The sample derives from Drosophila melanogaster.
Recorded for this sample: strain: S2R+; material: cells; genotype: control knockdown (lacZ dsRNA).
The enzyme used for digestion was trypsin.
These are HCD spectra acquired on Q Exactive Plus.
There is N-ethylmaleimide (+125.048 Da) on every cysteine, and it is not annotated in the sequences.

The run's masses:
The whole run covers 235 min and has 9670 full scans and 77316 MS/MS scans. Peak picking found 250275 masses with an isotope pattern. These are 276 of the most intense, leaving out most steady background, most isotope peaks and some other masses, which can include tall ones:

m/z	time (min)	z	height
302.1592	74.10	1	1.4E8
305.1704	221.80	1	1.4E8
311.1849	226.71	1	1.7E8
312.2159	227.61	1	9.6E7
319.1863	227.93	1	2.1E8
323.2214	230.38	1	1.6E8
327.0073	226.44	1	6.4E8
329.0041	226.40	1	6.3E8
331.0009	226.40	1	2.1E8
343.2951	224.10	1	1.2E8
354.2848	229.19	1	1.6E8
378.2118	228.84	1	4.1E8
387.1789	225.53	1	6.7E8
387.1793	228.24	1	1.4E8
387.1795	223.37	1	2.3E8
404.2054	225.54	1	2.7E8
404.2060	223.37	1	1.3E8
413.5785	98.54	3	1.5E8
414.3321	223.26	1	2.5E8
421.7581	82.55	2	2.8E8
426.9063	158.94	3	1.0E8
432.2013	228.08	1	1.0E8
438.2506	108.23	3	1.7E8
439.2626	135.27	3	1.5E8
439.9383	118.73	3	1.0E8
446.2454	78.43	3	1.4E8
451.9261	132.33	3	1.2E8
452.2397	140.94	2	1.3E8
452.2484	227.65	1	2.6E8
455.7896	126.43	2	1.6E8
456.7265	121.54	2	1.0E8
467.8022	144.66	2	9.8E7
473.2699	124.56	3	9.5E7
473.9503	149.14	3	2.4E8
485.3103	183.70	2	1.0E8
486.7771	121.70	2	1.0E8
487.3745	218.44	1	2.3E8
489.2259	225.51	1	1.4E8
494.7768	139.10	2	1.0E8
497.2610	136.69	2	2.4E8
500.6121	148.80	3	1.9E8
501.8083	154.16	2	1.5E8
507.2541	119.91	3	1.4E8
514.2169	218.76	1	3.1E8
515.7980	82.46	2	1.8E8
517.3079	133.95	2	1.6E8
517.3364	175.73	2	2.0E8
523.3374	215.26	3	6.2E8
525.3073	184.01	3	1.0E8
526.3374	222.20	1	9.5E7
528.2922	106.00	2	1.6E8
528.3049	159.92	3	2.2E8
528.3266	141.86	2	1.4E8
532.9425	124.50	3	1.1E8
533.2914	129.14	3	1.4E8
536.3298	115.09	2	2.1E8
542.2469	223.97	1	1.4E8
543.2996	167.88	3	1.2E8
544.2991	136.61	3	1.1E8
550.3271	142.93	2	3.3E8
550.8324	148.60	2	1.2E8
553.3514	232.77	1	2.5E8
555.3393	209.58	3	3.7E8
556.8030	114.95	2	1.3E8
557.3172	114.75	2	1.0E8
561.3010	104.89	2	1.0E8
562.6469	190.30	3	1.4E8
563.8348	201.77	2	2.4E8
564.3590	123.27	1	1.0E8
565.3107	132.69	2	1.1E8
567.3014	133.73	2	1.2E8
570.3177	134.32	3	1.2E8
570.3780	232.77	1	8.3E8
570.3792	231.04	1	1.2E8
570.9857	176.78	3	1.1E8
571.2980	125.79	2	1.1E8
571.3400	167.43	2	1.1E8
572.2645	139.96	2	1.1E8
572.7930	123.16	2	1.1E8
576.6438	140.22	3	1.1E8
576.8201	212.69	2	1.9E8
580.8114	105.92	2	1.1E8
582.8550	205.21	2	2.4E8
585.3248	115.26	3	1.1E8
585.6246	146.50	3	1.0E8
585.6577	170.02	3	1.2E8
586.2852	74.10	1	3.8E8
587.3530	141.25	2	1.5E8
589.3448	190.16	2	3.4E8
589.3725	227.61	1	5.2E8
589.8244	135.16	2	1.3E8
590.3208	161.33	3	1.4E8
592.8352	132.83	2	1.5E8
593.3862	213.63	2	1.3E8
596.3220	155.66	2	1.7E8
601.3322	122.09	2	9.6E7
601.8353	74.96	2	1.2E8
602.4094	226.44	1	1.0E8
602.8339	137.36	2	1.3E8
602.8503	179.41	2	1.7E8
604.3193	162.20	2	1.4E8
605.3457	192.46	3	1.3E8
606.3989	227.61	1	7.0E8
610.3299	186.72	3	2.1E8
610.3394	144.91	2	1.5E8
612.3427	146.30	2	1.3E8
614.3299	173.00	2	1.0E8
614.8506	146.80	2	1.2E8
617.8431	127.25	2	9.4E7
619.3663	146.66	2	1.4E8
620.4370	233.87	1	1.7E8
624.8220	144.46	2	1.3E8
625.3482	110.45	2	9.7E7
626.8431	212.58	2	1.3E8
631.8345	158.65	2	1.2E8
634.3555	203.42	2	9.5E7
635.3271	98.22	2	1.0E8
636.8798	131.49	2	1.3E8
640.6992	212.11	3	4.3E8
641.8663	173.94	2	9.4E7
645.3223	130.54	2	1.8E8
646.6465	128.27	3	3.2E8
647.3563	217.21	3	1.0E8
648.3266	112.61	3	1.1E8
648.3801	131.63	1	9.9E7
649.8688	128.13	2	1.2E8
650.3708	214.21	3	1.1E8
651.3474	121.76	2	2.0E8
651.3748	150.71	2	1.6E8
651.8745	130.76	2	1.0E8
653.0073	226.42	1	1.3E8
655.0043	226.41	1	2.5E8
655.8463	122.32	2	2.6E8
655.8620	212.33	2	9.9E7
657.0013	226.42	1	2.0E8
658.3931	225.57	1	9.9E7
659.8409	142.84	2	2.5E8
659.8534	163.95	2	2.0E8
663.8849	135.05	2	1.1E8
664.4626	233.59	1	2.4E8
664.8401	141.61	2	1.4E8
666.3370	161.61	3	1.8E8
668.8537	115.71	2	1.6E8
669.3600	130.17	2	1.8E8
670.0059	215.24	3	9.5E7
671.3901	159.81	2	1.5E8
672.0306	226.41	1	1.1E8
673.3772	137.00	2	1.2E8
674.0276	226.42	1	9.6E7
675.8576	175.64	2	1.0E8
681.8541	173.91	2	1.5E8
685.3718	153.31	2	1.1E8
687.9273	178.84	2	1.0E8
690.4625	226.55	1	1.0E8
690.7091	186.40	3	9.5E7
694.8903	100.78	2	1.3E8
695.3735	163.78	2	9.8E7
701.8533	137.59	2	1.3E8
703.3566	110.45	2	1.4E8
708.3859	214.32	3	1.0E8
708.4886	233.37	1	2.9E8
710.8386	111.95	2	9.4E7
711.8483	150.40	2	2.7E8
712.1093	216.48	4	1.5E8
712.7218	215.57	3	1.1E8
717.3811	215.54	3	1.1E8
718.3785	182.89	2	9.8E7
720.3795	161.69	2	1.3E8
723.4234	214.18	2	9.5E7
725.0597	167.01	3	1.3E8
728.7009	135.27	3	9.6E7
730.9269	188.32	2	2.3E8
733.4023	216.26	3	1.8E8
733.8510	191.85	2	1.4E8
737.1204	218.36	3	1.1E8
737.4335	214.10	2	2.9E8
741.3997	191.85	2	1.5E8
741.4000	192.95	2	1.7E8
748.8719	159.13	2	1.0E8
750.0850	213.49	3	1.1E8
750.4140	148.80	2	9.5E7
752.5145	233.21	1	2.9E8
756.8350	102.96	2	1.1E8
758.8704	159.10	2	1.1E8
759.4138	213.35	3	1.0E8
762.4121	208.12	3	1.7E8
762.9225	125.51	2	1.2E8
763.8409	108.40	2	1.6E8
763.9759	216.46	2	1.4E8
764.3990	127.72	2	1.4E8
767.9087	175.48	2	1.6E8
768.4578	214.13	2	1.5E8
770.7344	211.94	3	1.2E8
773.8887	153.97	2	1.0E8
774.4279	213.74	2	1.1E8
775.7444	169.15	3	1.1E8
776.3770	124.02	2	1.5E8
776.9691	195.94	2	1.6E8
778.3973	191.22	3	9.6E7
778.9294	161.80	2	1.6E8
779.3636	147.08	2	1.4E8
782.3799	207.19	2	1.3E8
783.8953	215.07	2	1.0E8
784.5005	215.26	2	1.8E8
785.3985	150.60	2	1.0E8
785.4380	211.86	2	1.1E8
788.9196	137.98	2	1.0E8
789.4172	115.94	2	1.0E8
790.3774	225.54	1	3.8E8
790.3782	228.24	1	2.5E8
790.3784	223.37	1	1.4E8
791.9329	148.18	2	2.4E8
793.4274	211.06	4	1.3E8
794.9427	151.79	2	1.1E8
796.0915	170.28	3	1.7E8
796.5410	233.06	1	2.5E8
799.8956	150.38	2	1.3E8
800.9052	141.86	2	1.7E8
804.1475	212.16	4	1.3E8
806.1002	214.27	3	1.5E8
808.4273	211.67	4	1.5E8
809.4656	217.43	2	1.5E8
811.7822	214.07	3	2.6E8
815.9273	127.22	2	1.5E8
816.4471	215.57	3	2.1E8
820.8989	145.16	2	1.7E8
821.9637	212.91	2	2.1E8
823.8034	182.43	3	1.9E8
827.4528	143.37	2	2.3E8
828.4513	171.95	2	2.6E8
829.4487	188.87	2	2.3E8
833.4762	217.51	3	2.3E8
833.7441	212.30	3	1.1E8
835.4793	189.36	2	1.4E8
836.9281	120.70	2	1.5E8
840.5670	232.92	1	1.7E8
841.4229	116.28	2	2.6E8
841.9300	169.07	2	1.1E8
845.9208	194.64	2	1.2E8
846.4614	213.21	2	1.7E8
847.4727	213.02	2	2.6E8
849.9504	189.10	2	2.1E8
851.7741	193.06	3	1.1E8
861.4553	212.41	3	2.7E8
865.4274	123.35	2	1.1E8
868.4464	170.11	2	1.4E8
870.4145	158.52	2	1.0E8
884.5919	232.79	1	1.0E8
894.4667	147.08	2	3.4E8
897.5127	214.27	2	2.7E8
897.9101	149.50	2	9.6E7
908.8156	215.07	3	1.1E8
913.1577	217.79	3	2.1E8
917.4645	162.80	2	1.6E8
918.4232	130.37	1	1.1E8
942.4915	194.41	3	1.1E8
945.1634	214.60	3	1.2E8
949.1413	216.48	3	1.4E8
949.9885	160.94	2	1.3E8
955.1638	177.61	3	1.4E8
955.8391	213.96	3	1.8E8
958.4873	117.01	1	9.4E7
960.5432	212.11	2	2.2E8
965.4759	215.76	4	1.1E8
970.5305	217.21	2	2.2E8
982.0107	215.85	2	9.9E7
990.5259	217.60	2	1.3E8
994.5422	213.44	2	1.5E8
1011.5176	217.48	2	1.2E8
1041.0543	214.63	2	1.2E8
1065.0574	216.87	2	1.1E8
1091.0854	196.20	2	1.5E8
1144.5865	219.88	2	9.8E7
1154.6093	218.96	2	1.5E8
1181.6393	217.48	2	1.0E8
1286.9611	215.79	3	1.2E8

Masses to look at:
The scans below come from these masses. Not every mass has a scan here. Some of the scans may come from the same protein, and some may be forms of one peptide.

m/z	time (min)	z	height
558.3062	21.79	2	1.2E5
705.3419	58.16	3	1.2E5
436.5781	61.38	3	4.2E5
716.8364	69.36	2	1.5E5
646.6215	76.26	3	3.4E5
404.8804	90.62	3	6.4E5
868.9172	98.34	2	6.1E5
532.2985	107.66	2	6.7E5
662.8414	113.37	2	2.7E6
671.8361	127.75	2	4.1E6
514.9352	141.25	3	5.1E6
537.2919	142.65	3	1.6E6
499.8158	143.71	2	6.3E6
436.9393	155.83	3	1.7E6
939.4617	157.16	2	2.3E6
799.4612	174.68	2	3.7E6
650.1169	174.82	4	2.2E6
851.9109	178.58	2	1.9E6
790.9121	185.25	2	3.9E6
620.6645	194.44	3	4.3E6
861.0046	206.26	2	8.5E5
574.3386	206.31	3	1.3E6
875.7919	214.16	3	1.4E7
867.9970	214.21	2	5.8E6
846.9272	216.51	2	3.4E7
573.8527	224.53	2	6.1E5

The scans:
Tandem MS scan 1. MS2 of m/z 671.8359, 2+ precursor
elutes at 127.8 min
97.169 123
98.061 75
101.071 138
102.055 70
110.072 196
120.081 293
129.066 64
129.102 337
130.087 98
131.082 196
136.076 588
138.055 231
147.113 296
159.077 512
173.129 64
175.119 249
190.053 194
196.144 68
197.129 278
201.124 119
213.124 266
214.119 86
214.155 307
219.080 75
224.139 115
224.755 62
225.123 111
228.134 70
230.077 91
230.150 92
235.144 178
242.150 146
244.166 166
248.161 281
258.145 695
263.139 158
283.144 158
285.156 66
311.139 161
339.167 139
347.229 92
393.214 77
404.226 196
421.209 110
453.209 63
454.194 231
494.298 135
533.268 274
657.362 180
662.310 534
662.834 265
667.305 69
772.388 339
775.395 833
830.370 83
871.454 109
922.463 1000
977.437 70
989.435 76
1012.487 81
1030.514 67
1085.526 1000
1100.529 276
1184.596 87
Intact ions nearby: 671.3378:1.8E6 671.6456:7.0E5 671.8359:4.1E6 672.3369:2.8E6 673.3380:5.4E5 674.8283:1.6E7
Best candidate: SAVYFLEETQR (0.99)
Protein: non-specific serine/threonine protein kinase (Vps15, Q9VHH2)
Identified fragments:
ion	m/z
Q immonium	101.071
E immonium	102.055
F immonium	120.081
a2	131.082
Y immonium	136.076
b2	159.077
y1	175.119
a3	230.150
VY-CO internal	235.144
b3	258.145
VY internal	263.139
YF-CO internal	283.144
YF internal	311.139
a4	393.214
y3	404.226
b4	421.209
y4	533.268
y5	662.310
prec-H2O²⁺	662.834
y6	775.395
y7	922.463
y8	1085.526
y9	1184.596
Apparently also in the isolation window: QLNDVDYFVTK (2+), giving y1 147.113, b2 242.150, y2 248.161, y3 347.229, y4 494.298, y5 657.362, y6 772.388, y7 871.454, y9 1100.529

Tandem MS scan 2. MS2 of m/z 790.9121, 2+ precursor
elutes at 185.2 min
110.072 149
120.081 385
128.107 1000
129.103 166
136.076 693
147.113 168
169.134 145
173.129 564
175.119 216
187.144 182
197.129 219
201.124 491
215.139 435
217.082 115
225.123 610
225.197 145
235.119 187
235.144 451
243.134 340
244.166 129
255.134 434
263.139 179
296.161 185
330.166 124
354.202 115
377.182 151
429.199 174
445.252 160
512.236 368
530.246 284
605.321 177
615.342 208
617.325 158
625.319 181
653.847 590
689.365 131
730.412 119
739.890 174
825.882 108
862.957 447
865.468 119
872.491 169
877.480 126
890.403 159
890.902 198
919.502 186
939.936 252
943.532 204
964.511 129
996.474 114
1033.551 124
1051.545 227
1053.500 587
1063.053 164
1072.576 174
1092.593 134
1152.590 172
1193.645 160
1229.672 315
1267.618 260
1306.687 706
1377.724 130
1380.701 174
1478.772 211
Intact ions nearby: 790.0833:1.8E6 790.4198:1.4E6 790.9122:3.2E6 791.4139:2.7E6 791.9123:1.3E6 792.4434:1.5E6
Best candidate: SILDTSSFIANAVDK (0.99)
Protein: phosphatidylinositol-3,5-bisphosphate 3-phosphatase (Mtmr6, Q8MLR7)
Identified fragments:
ion	m/z
F immonium	120.081
y1-H2O	129.103
y1	147.113
a2	173.129
b2	201.124
y7	730.412
y8	877.480
y10	1051.545
y11	1152.590
y12	1267.618
y13	1380.701

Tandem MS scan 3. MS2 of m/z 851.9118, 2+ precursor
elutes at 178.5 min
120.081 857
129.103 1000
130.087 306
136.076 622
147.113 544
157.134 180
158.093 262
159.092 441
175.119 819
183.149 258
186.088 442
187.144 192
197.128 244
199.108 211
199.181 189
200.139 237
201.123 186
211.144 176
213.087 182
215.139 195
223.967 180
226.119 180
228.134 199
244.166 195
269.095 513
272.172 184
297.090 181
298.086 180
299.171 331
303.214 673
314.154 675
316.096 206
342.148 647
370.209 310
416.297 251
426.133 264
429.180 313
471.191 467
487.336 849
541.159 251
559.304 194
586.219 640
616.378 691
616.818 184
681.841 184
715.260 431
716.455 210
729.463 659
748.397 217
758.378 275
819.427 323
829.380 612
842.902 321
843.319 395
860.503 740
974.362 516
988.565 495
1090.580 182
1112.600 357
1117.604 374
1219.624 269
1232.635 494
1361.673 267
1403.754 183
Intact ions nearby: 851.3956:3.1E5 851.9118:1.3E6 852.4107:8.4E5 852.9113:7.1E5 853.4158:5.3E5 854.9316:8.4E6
Best candidate: CLEDEQMLEAIRK (0.99)
Protein: phosphatidylinositol-3,5-bisphosphate 3-phosphatase (Mtmr6, Q8MLR7)
Identified fragments:
ion	m/z
y1-H2O	129.103
y1-NH3	130.087
y1	147.113
y2	303.214
a2	314.154
b2	342.148
y3	416.297
b3	471.191
y4	487.336
y9²⁺	559.304
b4	586.219
y5	616.378
y10²⁺	616.818
b5	715.260
y6	729.463
prec-H2O²⁺	842.902
b6	843.319
y7	860.503
b7	974.362
y8	988.565
y9	1117.604
y10	1232.635
y11	1361.673

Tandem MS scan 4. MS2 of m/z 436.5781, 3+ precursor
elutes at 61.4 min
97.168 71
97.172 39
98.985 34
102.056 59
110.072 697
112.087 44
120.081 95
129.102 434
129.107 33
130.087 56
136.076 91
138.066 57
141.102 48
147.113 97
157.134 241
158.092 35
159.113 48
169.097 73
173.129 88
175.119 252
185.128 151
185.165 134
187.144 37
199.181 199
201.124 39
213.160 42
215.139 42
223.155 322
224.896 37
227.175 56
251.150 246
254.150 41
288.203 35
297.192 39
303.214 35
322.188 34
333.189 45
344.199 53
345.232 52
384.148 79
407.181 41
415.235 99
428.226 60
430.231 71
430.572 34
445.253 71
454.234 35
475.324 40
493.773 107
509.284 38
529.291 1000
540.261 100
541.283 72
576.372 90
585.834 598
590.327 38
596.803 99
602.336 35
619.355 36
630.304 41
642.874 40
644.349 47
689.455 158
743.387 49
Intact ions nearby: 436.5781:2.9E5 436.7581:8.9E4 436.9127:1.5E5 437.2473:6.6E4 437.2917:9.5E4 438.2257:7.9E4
Best candidate: HLAGIENERLR (0.85); alternatively anything else (0.15)
Protein: non-specific serine/threonine protein kinase (Vps15, Q9VHH2)
Identified fragments:
ion	m/z
E immonium	102.056
H immonium	110.072
R-NH3 immonium	112.087
LA-CO internal	157.134
y1-NH3	158.092
y1	175.119
LA internal	185.128
a2	223.155
b2	251.150
y2	288.203
b3	322.188
y5²⁺	344.199
prec-H2O³⁺	430.572
y8²⁺	493.773
y9²⁺	529.291
y10²⁺	585.834

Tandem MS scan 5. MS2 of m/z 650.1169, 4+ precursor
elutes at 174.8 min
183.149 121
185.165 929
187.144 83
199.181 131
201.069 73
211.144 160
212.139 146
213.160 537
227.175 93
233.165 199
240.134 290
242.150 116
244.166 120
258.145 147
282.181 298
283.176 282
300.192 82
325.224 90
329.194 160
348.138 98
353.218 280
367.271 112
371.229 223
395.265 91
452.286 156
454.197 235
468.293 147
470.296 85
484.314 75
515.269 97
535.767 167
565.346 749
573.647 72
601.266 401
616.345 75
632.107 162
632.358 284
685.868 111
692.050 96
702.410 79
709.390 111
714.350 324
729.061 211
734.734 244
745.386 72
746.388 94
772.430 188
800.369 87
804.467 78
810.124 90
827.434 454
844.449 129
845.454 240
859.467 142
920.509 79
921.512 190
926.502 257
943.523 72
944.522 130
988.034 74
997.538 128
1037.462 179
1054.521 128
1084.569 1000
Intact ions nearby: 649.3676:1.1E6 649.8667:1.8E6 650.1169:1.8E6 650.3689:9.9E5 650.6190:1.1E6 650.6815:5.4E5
Best candidate: APLIQVEKPHILLDCVHPPVPR selected as M+1 (0.99)
Protein: non-specific serine/threonine protein kinase (Vps15, Q9VHH2)
Identified fragments:
ion	m/z
b3	282.181
y5²⁺	283.176
a4	367.271
b4	395.265
PLIQ internal	452.286
y4	468.293
y8²⁺	515.269
y5	565.346
y21⁴⁺	632.107
b16³⁺	632.358
y11²⁺	685.868
y17³⁺	692.050
y6	702.410
y18³⁺	734.734
y19³⁺	772.430
y20³⁺	810.124
y14²⁺	859.467
y16²⁺	988.034

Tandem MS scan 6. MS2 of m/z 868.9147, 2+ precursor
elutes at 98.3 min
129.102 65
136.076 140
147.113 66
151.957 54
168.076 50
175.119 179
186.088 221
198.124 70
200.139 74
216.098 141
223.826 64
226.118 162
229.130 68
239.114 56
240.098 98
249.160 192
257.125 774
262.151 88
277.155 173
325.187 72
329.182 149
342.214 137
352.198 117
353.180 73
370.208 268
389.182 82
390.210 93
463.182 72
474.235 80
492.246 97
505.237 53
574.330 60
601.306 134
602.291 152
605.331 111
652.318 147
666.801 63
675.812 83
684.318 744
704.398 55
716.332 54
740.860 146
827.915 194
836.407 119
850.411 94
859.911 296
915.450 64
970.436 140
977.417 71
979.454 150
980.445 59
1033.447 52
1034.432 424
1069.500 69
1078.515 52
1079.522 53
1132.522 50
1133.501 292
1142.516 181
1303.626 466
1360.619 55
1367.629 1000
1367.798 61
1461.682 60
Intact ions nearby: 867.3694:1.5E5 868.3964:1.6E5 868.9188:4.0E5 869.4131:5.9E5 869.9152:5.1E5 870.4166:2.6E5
Best candidate: QGALPQYEEM[Oxidation]GQTLR (0.99)
Protein: non-specific serine/threonine protein kinase (Vps15, Q9VHH2)
Identified fragments:
ion	m/z
Y immonium	136.076
b2-H2O	168.076
y1	175.119
b2	186.088
PQ-CO internal	198.124
PQ internal	226.118
a3	229.130
b3-H2O	239.114
b3-NH3	240.098
b3	257.125
a4	342.214
b4-H2O	352.198
b4-NH3	353.180
b4	370.208
PQY internal	389.182
y5	574.330
y11-CH4SO²⁺	652.318
y11²⁺	684.318
y12²⁺	740.860
y7	850.411
prec-H2O²⁺	859.911
y8-CH4SO	915.450
y8	979.454
y9-CH4SO	1078.515
y9-CH4SO M+1	1079.522
y9	1142.516
y11-CH4SO	1303.626
y11	1367.629

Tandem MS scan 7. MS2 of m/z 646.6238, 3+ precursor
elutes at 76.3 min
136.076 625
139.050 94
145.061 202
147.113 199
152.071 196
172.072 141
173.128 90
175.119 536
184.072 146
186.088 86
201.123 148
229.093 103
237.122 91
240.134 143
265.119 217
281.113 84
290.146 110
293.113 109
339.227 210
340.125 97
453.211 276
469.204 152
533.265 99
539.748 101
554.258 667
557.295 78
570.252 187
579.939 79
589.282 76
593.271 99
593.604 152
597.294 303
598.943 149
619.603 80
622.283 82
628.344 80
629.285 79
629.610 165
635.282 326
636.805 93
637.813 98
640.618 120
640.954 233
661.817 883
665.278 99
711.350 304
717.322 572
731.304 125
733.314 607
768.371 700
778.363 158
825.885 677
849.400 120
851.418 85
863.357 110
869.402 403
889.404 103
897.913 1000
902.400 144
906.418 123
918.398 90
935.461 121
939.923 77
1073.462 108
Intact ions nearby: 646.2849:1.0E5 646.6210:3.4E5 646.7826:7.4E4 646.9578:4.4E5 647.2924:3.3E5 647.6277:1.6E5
Best candidate: not identified

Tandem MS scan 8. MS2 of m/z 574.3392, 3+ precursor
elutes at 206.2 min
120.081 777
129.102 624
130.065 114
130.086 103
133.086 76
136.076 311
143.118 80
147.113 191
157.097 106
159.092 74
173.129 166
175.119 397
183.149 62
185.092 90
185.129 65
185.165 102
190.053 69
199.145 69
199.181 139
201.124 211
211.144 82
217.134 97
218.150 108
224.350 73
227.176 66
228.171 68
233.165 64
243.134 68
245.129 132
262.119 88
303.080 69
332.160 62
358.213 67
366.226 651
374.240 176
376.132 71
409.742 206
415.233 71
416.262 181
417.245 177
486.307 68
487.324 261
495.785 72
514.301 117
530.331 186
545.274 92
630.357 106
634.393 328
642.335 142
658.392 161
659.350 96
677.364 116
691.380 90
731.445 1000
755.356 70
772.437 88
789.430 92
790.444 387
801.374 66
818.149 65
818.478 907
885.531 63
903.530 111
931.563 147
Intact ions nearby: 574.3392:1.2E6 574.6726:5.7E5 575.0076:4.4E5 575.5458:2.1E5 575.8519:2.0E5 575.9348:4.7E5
Best candidate: VKNFTSLISPFLGVAK (0.99)
Protein: Mediator of RNA polymerase II transcription subunit 26 (MED26, Q9V4F9)
Identified fragments:
ion	m/z
F immonium	120.081
y1-H2O	129.102
y1-NH3	130.086
y1	147.113
GV internal	157.097
SP internal	185.092
LI-CO internal	199.181
y2-NH3	201.124
b2-NH3	211.144
PF-CO internal	217.134
y2	218.150
LI internal	227.176
b2	228.171
PF internal	245.129
NF internal	262.119
SPF internal	332.160
PFL internal	358.213
y7²⁺	366.226
y4	374.240
y8²⁺	409.742
PFLG internal	415.233
y5	487.324
b9²⁺	495.785
PFLGV internal	514.301
y6	634.393
b6-H2O	659.350
b6	677.364
y7	731.445
b7-H2O	772.437
b7	790.444
y8	818.478
b8	903.530
y9	931.563

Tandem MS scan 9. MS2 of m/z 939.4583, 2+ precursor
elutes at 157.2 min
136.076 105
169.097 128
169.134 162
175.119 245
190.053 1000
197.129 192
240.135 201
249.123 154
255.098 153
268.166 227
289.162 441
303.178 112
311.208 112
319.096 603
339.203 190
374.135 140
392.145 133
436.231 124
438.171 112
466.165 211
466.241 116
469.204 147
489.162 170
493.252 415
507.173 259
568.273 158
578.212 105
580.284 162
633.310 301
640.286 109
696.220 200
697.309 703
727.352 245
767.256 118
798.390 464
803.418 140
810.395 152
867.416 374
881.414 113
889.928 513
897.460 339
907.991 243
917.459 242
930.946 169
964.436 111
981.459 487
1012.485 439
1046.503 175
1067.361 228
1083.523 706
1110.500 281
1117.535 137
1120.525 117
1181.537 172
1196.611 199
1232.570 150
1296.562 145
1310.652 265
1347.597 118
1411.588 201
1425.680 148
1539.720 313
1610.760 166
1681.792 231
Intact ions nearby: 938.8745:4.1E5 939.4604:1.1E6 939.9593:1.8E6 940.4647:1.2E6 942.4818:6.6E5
Best candidate: VPAANDNLADVAFNYGAR (0.99)
Protein: non-specific serine/threonine protein kinase (Vps15, Q9VHH2)
Identified fragments:
ion	m/z
Y immonium	136.076
PA internal	169.097
a2	169.134
y1	175.119
b2	197.129
PAA internal	240.135
b3	268.166
y3	303.178
a4	311.208
b4	339.203
y4	466.241
PAAND internal	469.204
b6	568.273
y5	580.284
y6	727.352
y7	798.390
y17-NH3²⁺	881.414
y17²⁺	889.928
y8	897.460
prec-NH3²⁺	930.946
b10-NH3	964.436
b10	981.459
y9	1012.485
y10	1083.523
y11	1196.611
y12	1310.652
y13	1425.680
y14	1539.720
y15	1610.760
y16	1681.792

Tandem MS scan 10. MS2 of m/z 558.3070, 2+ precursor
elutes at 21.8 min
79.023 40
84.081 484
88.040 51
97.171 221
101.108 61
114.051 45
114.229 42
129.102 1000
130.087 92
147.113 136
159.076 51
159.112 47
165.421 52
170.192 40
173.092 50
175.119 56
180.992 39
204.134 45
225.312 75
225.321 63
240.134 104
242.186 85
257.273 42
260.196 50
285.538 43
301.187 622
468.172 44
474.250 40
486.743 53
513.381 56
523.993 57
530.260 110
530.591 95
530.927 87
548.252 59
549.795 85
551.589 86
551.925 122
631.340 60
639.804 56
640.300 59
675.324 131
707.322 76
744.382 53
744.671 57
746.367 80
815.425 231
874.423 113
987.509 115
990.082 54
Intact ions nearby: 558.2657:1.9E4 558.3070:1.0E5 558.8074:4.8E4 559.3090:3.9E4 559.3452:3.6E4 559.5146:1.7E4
Best candidate: KLQDATSAPGK (0.99)
Protein: phosphatidylinositol-3,5-bisphosphate 3-phosphatase (Mtmr6, Q8MLR7)
Identified fragments:
ion	m/z
K-NH3 immonium	84.081
D immonium	88.040
a1	101.108
y1-H2O	129.102
y1-NH3	130.087
y1	147.113
y2	204.134
b2	242.186
y3	301.187
prec-NH3²⁺	549.795
y7	631.340
b7	744.382
y8	746.367
b8	815.425
y9	874.423
y10	987.509

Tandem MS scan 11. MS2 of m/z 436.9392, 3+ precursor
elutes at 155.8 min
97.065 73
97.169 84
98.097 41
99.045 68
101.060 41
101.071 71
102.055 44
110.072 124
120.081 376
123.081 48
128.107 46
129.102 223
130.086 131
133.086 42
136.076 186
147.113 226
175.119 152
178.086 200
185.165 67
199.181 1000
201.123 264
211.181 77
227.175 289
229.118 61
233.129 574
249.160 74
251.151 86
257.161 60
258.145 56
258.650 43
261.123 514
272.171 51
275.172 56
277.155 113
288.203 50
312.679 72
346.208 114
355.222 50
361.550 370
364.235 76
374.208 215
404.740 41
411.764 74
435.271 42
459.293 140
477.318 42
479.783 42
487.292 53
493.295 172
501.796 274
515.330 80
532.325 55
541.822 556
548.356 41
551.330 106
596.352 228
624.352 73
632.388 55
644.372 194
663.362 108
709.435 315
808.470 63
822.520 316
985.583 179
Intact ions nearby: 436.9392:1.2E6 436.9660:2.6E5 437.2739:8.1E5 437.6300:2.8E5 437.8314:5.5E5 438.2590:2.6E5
Best candidate: ILPYILHLAQK (0.99)
Protein: non-specific serine/threonine protein kinase (Vps15, Q9VHH2)
Identified fragments:
ion	m/z
Q immonium	101.071
H immonium	110.072
y1-H2O	129.102
y1-NH3	130.086
Y immonium	136.076
y1	147.113
a2	199.181
b2	227.175
PY-CO internal	233.129
YI-CO internal	249.160
LH internal	251.151
y2-H2O	257.161
y2-NH3	258.145
PY internal	261.123
y2	275.172
YI internal	277.155
y3	346.208
y6²⁺	355.222
y9³⁺	361.550
ILH internal	364.235
LPY internal	374.208
y7²⁺	411.764
LHLA internal	435.271
y4	459.293
ILHL internal	477.318
b4	487.292
y8²⁺	493.295
y9²⁺	541.822
y5	596.352
PYILH internal	624.352
y6	709.435
y7	822.520
y8	985.583

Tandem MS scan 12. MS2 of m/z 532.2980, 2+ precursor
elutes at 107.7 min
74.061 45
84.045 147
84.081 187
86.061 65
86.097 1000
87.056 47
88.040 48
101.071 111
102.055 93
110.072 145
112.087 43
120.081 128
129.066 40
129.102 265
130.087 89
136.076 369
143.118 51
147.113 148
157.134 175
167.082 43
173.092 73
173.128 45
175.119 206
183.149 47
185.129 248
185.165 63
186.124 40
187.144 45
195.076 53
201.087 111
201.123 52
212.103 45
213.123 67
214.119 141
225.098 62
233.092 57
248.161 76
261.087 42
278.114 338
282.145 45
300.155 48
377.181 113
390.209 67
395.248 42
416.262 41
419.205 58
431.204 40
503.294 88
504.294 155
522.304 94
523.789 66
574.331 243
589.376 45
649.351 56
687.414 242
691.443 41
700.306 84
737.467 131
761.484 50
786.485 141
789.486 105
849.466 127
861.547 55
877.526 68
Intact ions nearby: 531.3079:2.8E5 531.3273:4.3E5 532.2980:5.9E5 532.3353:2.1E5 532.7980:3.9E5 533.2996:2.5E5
Best candidate: YNVLAISQR (0.99)
Protein: non-specific serine/threonine protein kinase (Vps15, Q9VHH2)
Identified fragments:
ion	m/z
Q-NH3 immonium	84.045
L/I immonium	86.097
N immonium	87.056
Q immonium	101.071
R-NH3 immonium	112.087
Y immonium	136.076
y1	175.119
b2-NH3	261.087
b2	278.114
b3	377.181
y3	390.209
y4	503.294
prec-NH3²⁺	523.789
y5	574.331
y6	687.414
y7	786.485

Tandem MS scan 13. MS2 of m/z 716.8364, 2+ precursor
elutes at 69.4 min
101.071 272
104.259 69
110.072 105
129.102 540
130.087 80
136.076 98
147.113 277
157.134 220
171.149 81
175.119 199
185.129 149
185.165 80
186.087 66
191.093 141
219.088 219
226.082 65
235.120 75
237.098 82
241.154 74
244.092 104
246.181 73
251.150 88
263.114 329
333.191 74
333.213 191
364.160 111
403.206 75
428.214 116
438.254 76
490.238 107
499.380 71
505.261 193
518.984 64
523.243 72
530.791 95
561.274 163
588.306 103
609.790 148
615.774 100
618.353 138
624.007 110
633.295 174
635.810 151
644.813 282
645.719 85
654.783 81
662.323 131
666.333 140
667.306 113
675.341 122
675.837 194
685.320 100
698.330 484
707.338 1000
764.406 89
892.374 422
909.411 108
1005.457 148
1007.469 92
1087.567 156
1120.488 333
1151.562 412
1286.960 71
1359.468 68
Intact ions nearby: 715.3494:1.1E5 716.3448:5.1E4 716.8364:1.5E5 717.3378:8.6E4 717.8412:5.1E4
Best candidate: ALQDLDDTASGNGR (0.99)
Protein: non-specific serine/threonine protein kinase (Vps15, Q9VHH2)
Identified fragments:
ion	m/z
Q immonium	101.071
a2	157.134
y1	175.119
b2	185.129
y4	403.206
b4	428.214
y5	490.238
y6	561.274
y12-H2O²⁺	615.774
y7	662.323
y9	892.374
y10	1005.457
y11	1120.488

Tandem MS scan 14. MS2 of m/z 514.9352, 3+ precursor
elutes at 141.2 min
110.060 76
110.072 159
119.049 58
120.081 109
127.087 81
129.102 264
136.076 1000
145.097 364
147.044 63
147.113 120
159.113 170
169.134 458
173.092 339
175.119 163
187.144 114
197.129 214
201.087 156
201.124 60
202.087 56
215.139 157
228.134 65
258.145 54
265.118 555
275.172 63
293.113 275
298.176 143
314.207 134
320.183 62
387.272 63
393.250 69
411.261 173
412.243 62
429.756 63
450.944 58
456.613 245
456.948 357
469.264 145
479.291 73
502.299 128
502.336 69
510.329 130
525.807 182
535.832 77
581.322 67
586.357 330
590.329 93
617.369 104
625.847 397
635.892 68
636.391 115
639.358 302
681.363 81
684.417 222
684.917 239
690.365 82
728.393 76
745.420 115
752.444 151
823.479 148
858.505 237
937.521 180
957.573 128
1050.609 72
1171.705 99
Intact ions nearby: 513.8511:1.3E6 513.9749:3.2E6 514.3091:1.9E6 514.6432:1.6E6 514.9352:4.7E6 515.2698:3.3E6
Best candidate: YEAELNALHDIVR (0.99)
Protein: non-specific serine/threonine protein kinase (Vps15, Q9VHH2)
Identified fragments:
ion	m/z
H immonium	110.072
Y immonium	136.076
y1	175.119
EA internal	201.087
LN internal	228.134
a2	265.118
b2	293.113
y5²⁺	320.183
y3	387.272
y7²⁺	412.243
y8²⁺	469.264
y4	502.299
y9²⁺	525.807
y10-H2O²⁺	581.322
y10²⁺	590.329
y11²⁺	625.847
y5	639.358
y12-H2O²⁺	681.363
y12²⁺	690.365
y6	752.444
y7	823.479
y8	937.521
y9	1050.609
Apparently also in the isolation window: ATPVTLVLQDVKQK (3+), giving y1 147.113, b2 173.092, y2 275.172, y4 502.336, y6 745.420, y7 858.505, y8 957.573, y10 1171.705

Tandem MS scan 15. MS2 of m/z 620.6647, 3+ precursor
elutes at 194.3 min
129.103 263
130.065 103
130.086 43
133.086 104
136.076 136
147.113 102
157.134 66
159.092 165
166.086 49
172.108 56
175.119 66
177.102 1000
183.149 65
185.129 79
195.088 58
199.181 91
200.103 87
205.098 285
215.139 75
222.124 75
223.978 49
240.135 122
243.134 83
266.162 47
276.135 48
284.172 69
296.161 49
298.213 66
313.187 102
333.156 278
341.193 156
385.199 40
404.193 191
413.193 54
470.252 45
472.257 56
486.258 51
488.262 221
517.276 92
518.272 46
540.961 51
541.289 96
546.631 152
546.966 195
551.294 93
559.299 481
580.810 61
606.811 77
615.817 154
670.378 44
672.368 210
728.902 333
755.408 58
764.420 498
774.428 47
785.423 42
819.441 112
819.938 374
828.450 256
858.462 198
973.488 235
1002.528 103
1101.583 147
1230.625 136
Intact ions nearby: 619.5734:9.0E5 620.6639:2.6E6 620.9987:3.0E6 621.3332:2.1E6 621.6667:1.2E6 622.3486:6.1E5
Best candidate: GFQALIEKDWLAFGHK (0.99)
Protein: phosphatidylinositol-3,5-bisphosphate 3-phosphatase (Mtmr6, Q8MLR7)
Identified fragments:
ion	m/z
y1-H2O	129.103
y1-NH3	130.086
y1	147.113
AL-CO internal	157.134
W immonium	159.092
QA-CO internal	172.108
a2	177.102
AL internal	185.129
GH internal	195.088
QA internal	200.103
b2	205.098
IE-CO internal	215.139
IE internal	243.134
y2-H2O	266.162
FQ internal	276.135
y2	284.172
ALI internal	298.213
QAL internal	313.187
b3	333.156
y3	341.193
b4	404.193
AFGH internal	413.193
y4-H2O	470.252
IEKD internal	486.258
y4	488.262
b5	517.276
y9²⁺	551.294
y5	559.299
y10-H2O²⁺	606.811
y10²⁺	615.817
y12²⁺	728.902
y13-H2O²⁺	755.408
y13²⁺	764.420
y14-H2O²⁺	819.441
y14-NH3²⁺	819.938
y14²⁺	828.450
y7	858.462
y8	973.488
b9	1002.528
y9	1101.583
y10	1230.625

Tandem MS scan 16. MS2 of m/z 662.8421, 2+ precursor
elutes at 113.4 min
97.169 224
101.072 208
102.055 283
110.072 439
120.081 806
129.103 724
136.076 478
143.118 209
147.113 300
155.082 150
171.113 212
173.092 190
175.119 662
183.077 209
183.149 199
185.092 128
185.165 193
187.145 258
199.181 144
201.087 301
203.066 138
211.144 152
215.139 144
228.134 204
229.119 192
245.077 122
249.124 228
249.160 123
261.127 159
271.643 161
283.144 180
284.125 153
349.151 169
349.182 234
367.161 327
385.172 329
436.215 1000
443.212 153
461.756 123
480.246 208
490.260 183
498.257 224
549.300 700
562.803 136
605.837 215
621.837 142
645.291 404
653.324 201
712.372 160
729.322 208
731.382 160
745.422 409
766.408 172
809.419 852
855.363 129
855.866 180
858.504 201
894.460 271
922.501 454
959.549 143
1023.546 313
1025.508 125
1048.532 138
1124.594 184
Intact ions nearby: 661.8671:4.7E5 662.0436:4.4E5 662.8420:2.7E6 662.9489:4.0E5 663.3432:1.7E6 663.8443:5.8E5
Best candidate: EATTLM[Oxidation]LISSSR (0.99)
Protein: phosphatidylinositol-3,5-bisphosphate 3-phosphatase (Mtmr6, Q8MLR7)
Identified fragments:
ion	m/z
a1	102.055
a2	173.092
y1	175.119
b2-H2O	183.077
b2	201.087
b3-H2O	284.125
y3	349.182
b4-H2O	385.172
y4	436.215
y8²⁺	461.756
b5-H2O	498.257
y5	549.300
y10²⁺	562.803
b6-H2O	645.291
y7-CH4SO	745.422
y7	809.419
y8-CH4SO	858.504
y8	922.501
y9-CH4SO	959.549
y9	1023.546
y10	1124.594
Apparently also in the isolation window: VAGAMQLYSVER (2+), giving b2 171.113, b3 228.134, y4 490.260, y5 653.324, y6 766.408, y8 1025.508

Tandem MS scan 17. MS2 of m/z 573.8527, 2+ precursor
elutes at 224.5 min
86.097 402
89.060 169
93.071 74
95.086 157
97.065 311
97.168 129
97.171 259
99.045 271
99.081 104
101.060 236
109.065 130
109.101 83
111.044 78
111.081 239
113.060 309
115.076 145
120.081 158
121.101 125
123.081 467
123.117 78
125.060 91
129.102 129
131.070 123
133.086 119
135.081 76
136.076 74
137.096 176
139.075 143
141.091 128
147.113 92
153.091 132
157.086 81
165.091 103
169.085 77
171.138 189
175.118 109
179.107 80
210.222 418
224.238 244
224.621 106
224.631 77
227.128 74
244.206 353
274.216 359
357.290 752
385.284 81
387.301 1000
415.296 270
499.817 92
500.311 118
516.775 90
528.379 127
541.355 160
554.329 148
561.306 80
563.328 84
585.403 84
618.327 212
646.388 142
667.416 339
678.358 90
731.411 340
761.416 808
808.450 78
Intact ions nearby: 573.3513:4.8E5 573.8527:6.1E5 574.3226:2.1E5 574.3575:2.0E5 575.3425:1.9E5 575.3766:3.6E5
Best candidate: unassigned

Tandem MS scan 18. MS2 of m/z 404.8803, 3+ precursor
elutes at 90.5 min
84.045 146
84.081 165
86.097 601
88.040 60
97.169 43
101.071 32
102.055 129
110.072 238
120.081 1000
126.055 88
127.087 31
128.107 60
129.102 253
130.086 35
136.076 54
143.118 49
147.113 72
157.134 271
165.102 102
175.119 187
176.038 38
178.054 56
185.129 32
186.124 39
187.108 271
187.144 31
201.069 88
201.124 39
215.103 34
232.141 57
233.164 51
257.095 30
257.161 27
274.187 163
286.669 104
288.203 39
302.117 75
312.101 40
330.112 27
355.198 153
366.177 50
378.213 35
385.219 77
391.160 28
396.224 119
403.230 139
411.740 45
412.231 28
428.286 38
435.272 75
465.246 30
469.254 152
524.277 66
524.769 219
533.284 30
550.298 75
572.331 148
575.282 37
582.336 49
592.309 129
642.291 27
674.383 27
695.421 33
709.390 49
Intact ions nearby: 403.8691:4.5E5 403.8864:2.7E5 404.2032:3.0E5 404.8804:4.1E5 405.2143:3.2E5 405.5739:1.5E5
Best candidate: FQDIHHFIR (0.99)
Protein: non-specific serine/threonine protein kinase (Vps15, Q9VHH2)
Identified fragments:
ion	m/z
Q-NH3 immonium	84.045
L/I immonium	86.097
D immonium	88.040
Q immonium	101.071
H immonium	110.072
F immonium	120.081
y1	175.119
y4²⁺	286.669
y2	288.203
y5²⁺	355.198
DIH internal	366.177
b3	391.160
y6-NH3²⁺	403.230
y6²⁺	411.740
y3	435.272
y7²⁺	469.254
y8-H2O²⁺	524.277
y8-NH3²⁺	524.769
y8²⁺	533.284
y4	572.331
y5	709.390

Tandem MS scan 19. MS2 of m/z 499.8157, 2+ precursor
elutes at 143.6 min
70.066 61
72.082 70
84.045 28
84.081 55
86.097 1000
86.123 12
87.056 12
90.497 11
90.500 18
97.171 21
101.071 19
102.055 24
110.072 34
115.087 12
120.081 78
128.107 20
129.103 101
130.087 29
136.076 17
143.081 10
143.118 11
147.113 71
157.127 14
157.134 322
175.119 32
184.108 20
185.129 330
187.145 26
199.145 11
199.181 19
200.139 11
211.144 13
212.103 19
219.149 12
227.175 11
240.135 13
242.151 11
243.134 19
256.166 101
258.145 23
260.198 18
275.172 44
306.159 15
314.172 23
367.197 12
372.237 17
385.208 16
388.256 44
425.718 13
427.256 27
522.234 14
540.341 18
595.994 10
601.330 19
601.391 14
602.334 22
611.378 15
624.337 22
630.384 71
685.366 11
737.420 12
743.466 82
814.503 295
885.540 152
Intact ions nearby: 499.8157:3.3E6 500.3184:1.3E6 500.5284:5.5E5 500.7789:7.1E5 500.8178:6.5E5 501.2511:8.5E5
Best candidate: IAALELLQK (0.99)
Protein: non-specific serine/threonine protein kinase (Vps15, Q9VHH2)
Identified fragments:
ion	m/z
E-H2O immonium	84.045
K-NH3 immonium	84.081
L/I immonium	86.097
Q immonium	101.071
E immonium	102.055
AA-CO internal	115.087
y1-H2O	129.103
y1-NH3	130.087
AA internal	143.081
y1	147.113
a2	157.134
b2	185.129
LL-CO internal	199.181
LL internal	227.175
LQ internal	242.151
LE internal	243.134
b3	256.166
y2-NH3	258.145
y2	275.172
ALE internal	314.172
y6²⁺	372.237
AALE internal	385.208
y3	388.256
ALEL internal	427.256
b6	611.378
y5	630.384
y6	743.466
y7	814.503
y8	885.540

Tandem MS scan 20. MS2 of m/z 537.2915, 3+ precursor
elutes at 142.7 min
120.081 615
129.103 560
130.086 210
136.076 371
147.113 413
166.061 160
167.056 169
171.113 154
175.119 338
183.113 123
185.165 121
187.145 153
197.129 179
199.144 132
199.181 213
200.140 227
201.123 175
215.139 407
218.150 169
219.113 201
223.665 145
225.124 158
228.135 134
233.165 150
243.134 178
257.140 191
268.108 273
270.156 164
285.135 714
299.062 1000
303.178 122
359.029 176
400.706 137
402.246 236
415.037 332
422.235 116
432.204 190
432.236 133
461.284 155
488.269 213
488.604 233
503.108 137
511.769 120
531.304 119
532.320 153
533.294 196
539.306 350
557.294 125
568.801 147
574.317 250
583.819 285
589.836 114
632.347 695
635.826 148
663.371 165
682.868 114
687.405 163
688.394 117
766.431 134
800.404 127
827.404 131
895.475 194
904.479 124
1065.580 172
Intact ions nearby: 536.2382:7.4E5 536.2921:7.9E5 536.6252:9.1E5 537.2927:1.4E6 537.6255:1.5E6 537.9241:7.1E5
Best candidate: FHFLGIENIHVQR (0.99)
Protein: phosphatidylinositol-3,5-bisphosphate 3-phosphatase (Mtmr6, Q8MLR7)
Identified fragments:
ion	m/z
F immonium	120.081
y1	175.119
a2	257.140
y4²⁺	270.156
b2	285.135
y2	303.178
y3	402.246
b3	432.204
y12³⁺	488.269
y12³⁺ M+1	488.604
y9²⁺	533.294
y4	539.306
y10²⁺	589.836
y11²⁺	663.371
y6	766.431
y7	895.475
y9	1065.580

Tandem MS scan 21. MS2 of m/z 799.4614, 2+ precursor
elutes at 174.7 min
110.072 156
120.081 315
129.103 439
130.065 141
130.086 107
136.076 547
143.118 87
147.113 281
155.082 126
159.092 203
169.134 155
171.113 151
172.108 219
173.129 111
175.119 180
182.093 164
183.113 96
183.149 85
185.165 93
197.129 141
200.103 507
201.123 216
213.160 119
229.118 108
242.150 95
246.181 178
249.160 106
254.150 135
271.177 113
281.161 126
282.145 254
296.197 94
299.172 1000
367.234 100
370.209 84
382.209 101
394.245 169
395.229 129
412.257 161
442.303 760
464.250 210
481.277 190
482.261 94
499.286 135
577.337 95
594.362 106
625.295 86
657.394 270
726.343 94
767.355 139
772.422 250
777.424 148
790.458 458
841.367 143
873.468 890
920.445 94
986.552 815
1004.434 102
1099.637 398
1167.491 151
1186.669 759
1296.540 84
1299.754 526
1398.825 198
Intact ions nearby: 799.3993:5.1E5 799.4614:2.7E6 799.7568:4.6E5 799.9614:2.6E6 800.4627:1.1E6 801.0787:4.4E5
Best candidate: QAVLSLLTDSQPVVK (0.99)
Protein: non-specific serine/threonine protein kinase (Vps15, Q9VHH2)
Identified fragments:
ion	m/z
y1-H2O	129.103
y1-NH3	130.086
AV-CO internal	143.118
y1	147.113
PV-CO internal	169.134
AV internal	171.113
a2	172.108
LS-CO internal	173.129
b2-H2O	182.093
LS-H2O internal	183.113
VL-CO internal	185.165
PV internal	197.129
b2	200.103
LS internal	201.123
VL internal	213.160
y2	246.181
a3	271.177
b3-H2O	281.161
b3-NH3	282.145
PVV internal	296.197
b3	299.172
b4-H2O	394.245
b4-NH3	395.229
b4	412.257
y4	442.303
b5-H2O	481.277
b5-NH3	482.261
b5	499.286
b6-H2O	594.362
y6	657.394
y7	772.422
prec-H2O²⁺	790.458
y8	873.468
y9	986.552
y10	1099.637
y11	1186.669
y12	1299.754
y13	1398.825

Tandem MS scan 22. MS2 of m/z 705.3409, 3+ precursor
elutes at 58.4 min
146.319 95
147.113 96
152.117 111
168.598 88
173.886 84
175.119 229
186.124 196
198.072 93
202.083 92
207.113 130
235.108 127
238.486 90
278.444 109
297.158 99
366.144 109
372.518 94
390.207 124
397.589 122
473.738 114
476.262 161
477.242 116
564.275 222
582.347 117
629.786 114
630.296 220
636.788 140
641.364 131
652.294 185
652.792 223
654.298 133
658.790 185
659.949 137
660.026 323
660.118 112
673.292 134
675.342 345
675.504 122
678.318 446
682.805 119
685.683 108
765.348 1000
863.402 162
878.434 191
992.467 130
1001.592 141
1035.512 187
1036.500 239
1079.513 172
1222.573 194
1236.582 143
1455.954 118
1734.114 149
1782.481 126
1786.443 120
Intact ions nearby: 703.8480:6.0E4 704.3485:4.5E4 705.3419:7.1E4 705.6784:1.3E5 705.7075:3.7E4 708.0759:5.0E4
Best candidate: KLSVSM[Oxidation]QSSASNLSNSSTNR (0.90)
Protein: Mediator of RNA polymerase II transcription subunit 26 (MED26, Q9V4F9)
Identified fragments:
ion	m/z
y1	175.119
y3	390.207
b9-H2O²⁺	473.738
y4	477.242
y5	564.275
y13-NH3²⁺	654.298
b13²⁺	675.342
y6	678.318
y7	765.348
y8	878.434
b10	1035.512
y10	1079.513
b12	1236.582

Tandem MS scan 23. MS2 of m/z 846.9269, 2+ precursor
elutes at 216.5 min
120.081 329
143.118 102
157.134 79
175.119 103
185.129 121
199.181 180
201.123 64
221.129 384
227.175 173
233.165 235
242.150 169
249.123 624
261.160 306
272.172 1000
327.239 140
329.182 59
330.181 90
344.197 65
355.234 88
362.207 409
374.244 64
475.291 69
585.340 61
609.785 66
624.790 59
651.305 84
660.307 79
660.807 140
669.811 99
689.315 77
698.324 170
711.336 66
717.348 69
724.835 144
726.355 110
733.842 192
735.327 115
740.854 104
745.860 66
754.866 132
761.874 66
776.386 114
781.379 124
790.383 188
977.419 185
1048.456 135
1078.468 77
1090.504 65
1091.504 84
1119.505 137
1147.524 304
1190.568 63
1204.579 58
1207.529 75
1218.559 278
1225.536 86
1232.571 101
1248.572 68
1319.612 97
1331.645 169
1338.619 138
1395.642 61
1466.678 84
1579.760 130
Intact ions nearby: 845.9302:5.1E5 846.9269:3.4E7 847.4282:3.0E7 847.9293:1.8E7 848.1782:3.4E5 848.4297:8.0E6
Best candidate: no confident match

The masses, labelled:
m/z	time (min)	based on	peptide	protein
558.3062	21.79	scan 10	KLQDATSAPGK	Mtmr6
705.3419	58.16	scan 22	KLSVSM[Oxidation]QSSASNLSNSSTNR	MED26
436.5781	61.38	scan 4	HLAGIENERLR	Vps15
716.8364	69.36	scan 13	ALQDLDDTASGNGR	Vps15
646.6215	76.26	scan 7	not assigned	-
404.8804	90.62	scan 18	FQDIHHFIR	Vps15
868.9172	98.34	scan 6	QGALPQYEEM[Oxidation]GQTLR	Vps15
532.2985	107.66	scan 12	YNVLAISQR	Vps15
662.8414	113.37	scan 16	EATTLM[Oxidation]LISSSR	Mtmr6
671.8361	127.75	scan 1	SAVYFLEETQR	Vps15
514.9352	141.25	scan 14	YEAELNALHDIVR	Vps15
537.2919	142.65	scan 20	FHFLGIENIHVQR	Mtmr6
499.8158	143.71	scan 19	IAALELLQK	Vps15
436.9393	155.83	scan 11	ILPYILHLAQK	Vps15
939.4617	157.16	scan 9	VPAANDNLADVAFNYGAR	Vps15
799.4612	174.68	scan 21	QAVLSLLTDSQPVVK	Vps15
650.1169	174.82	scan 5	APLIQVEKPHILLDCVHPPVPR selected as M+1	Vps15
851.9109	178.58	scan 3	CLEDEQMLEAIRK	Mtmr6
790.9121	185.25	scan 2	SILDTSSFIANAVDK	Mtmr6
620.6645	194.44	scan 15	GFQALIEKDWLAFGHK	Mtmr6
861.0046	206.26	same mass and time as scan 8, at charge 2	VKNFTSLISPFLGVAK	MED26
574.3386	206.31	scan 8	VKNFTSLISPFLGVAK	MED26
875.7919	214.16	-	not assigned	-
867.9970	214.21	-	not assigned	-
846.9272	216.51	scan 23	not assigned	-
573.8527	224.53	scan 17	not assigned	-

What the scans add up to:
- Scans 1, 4, 5, 6, 9, 11, 12, 13, 14, 18, 19 and 21: 12 peptides of non-specific serine/threonine protein kinase (Vps15, Q9VHH2). These scans cover residues 282-292, 415-423, 437-447, 512-522, 533-560, 711-732, 741-749, 763-777, 810-823, 931-939 and 1251-1268 of its 1342 residues.
- Scans 2, 3, 10, 15, 16 and 20: 6 peptides of phosphatidylinositol-3,5-bisphosphate 3-phosphatase (Mtmr6, Q8MLR7). These scans cover residues 240-251, 285-297, 337-349, 384-398, 433-448 and 618-628 of its 761 residues.
- Scans 8 and 22: 2 peptides of Mediator of RNA polymerase II transcription subunit 26 (MED26, Q9V4F9). These scans cover residues 477-496 and 869-884 of its 1483 residues.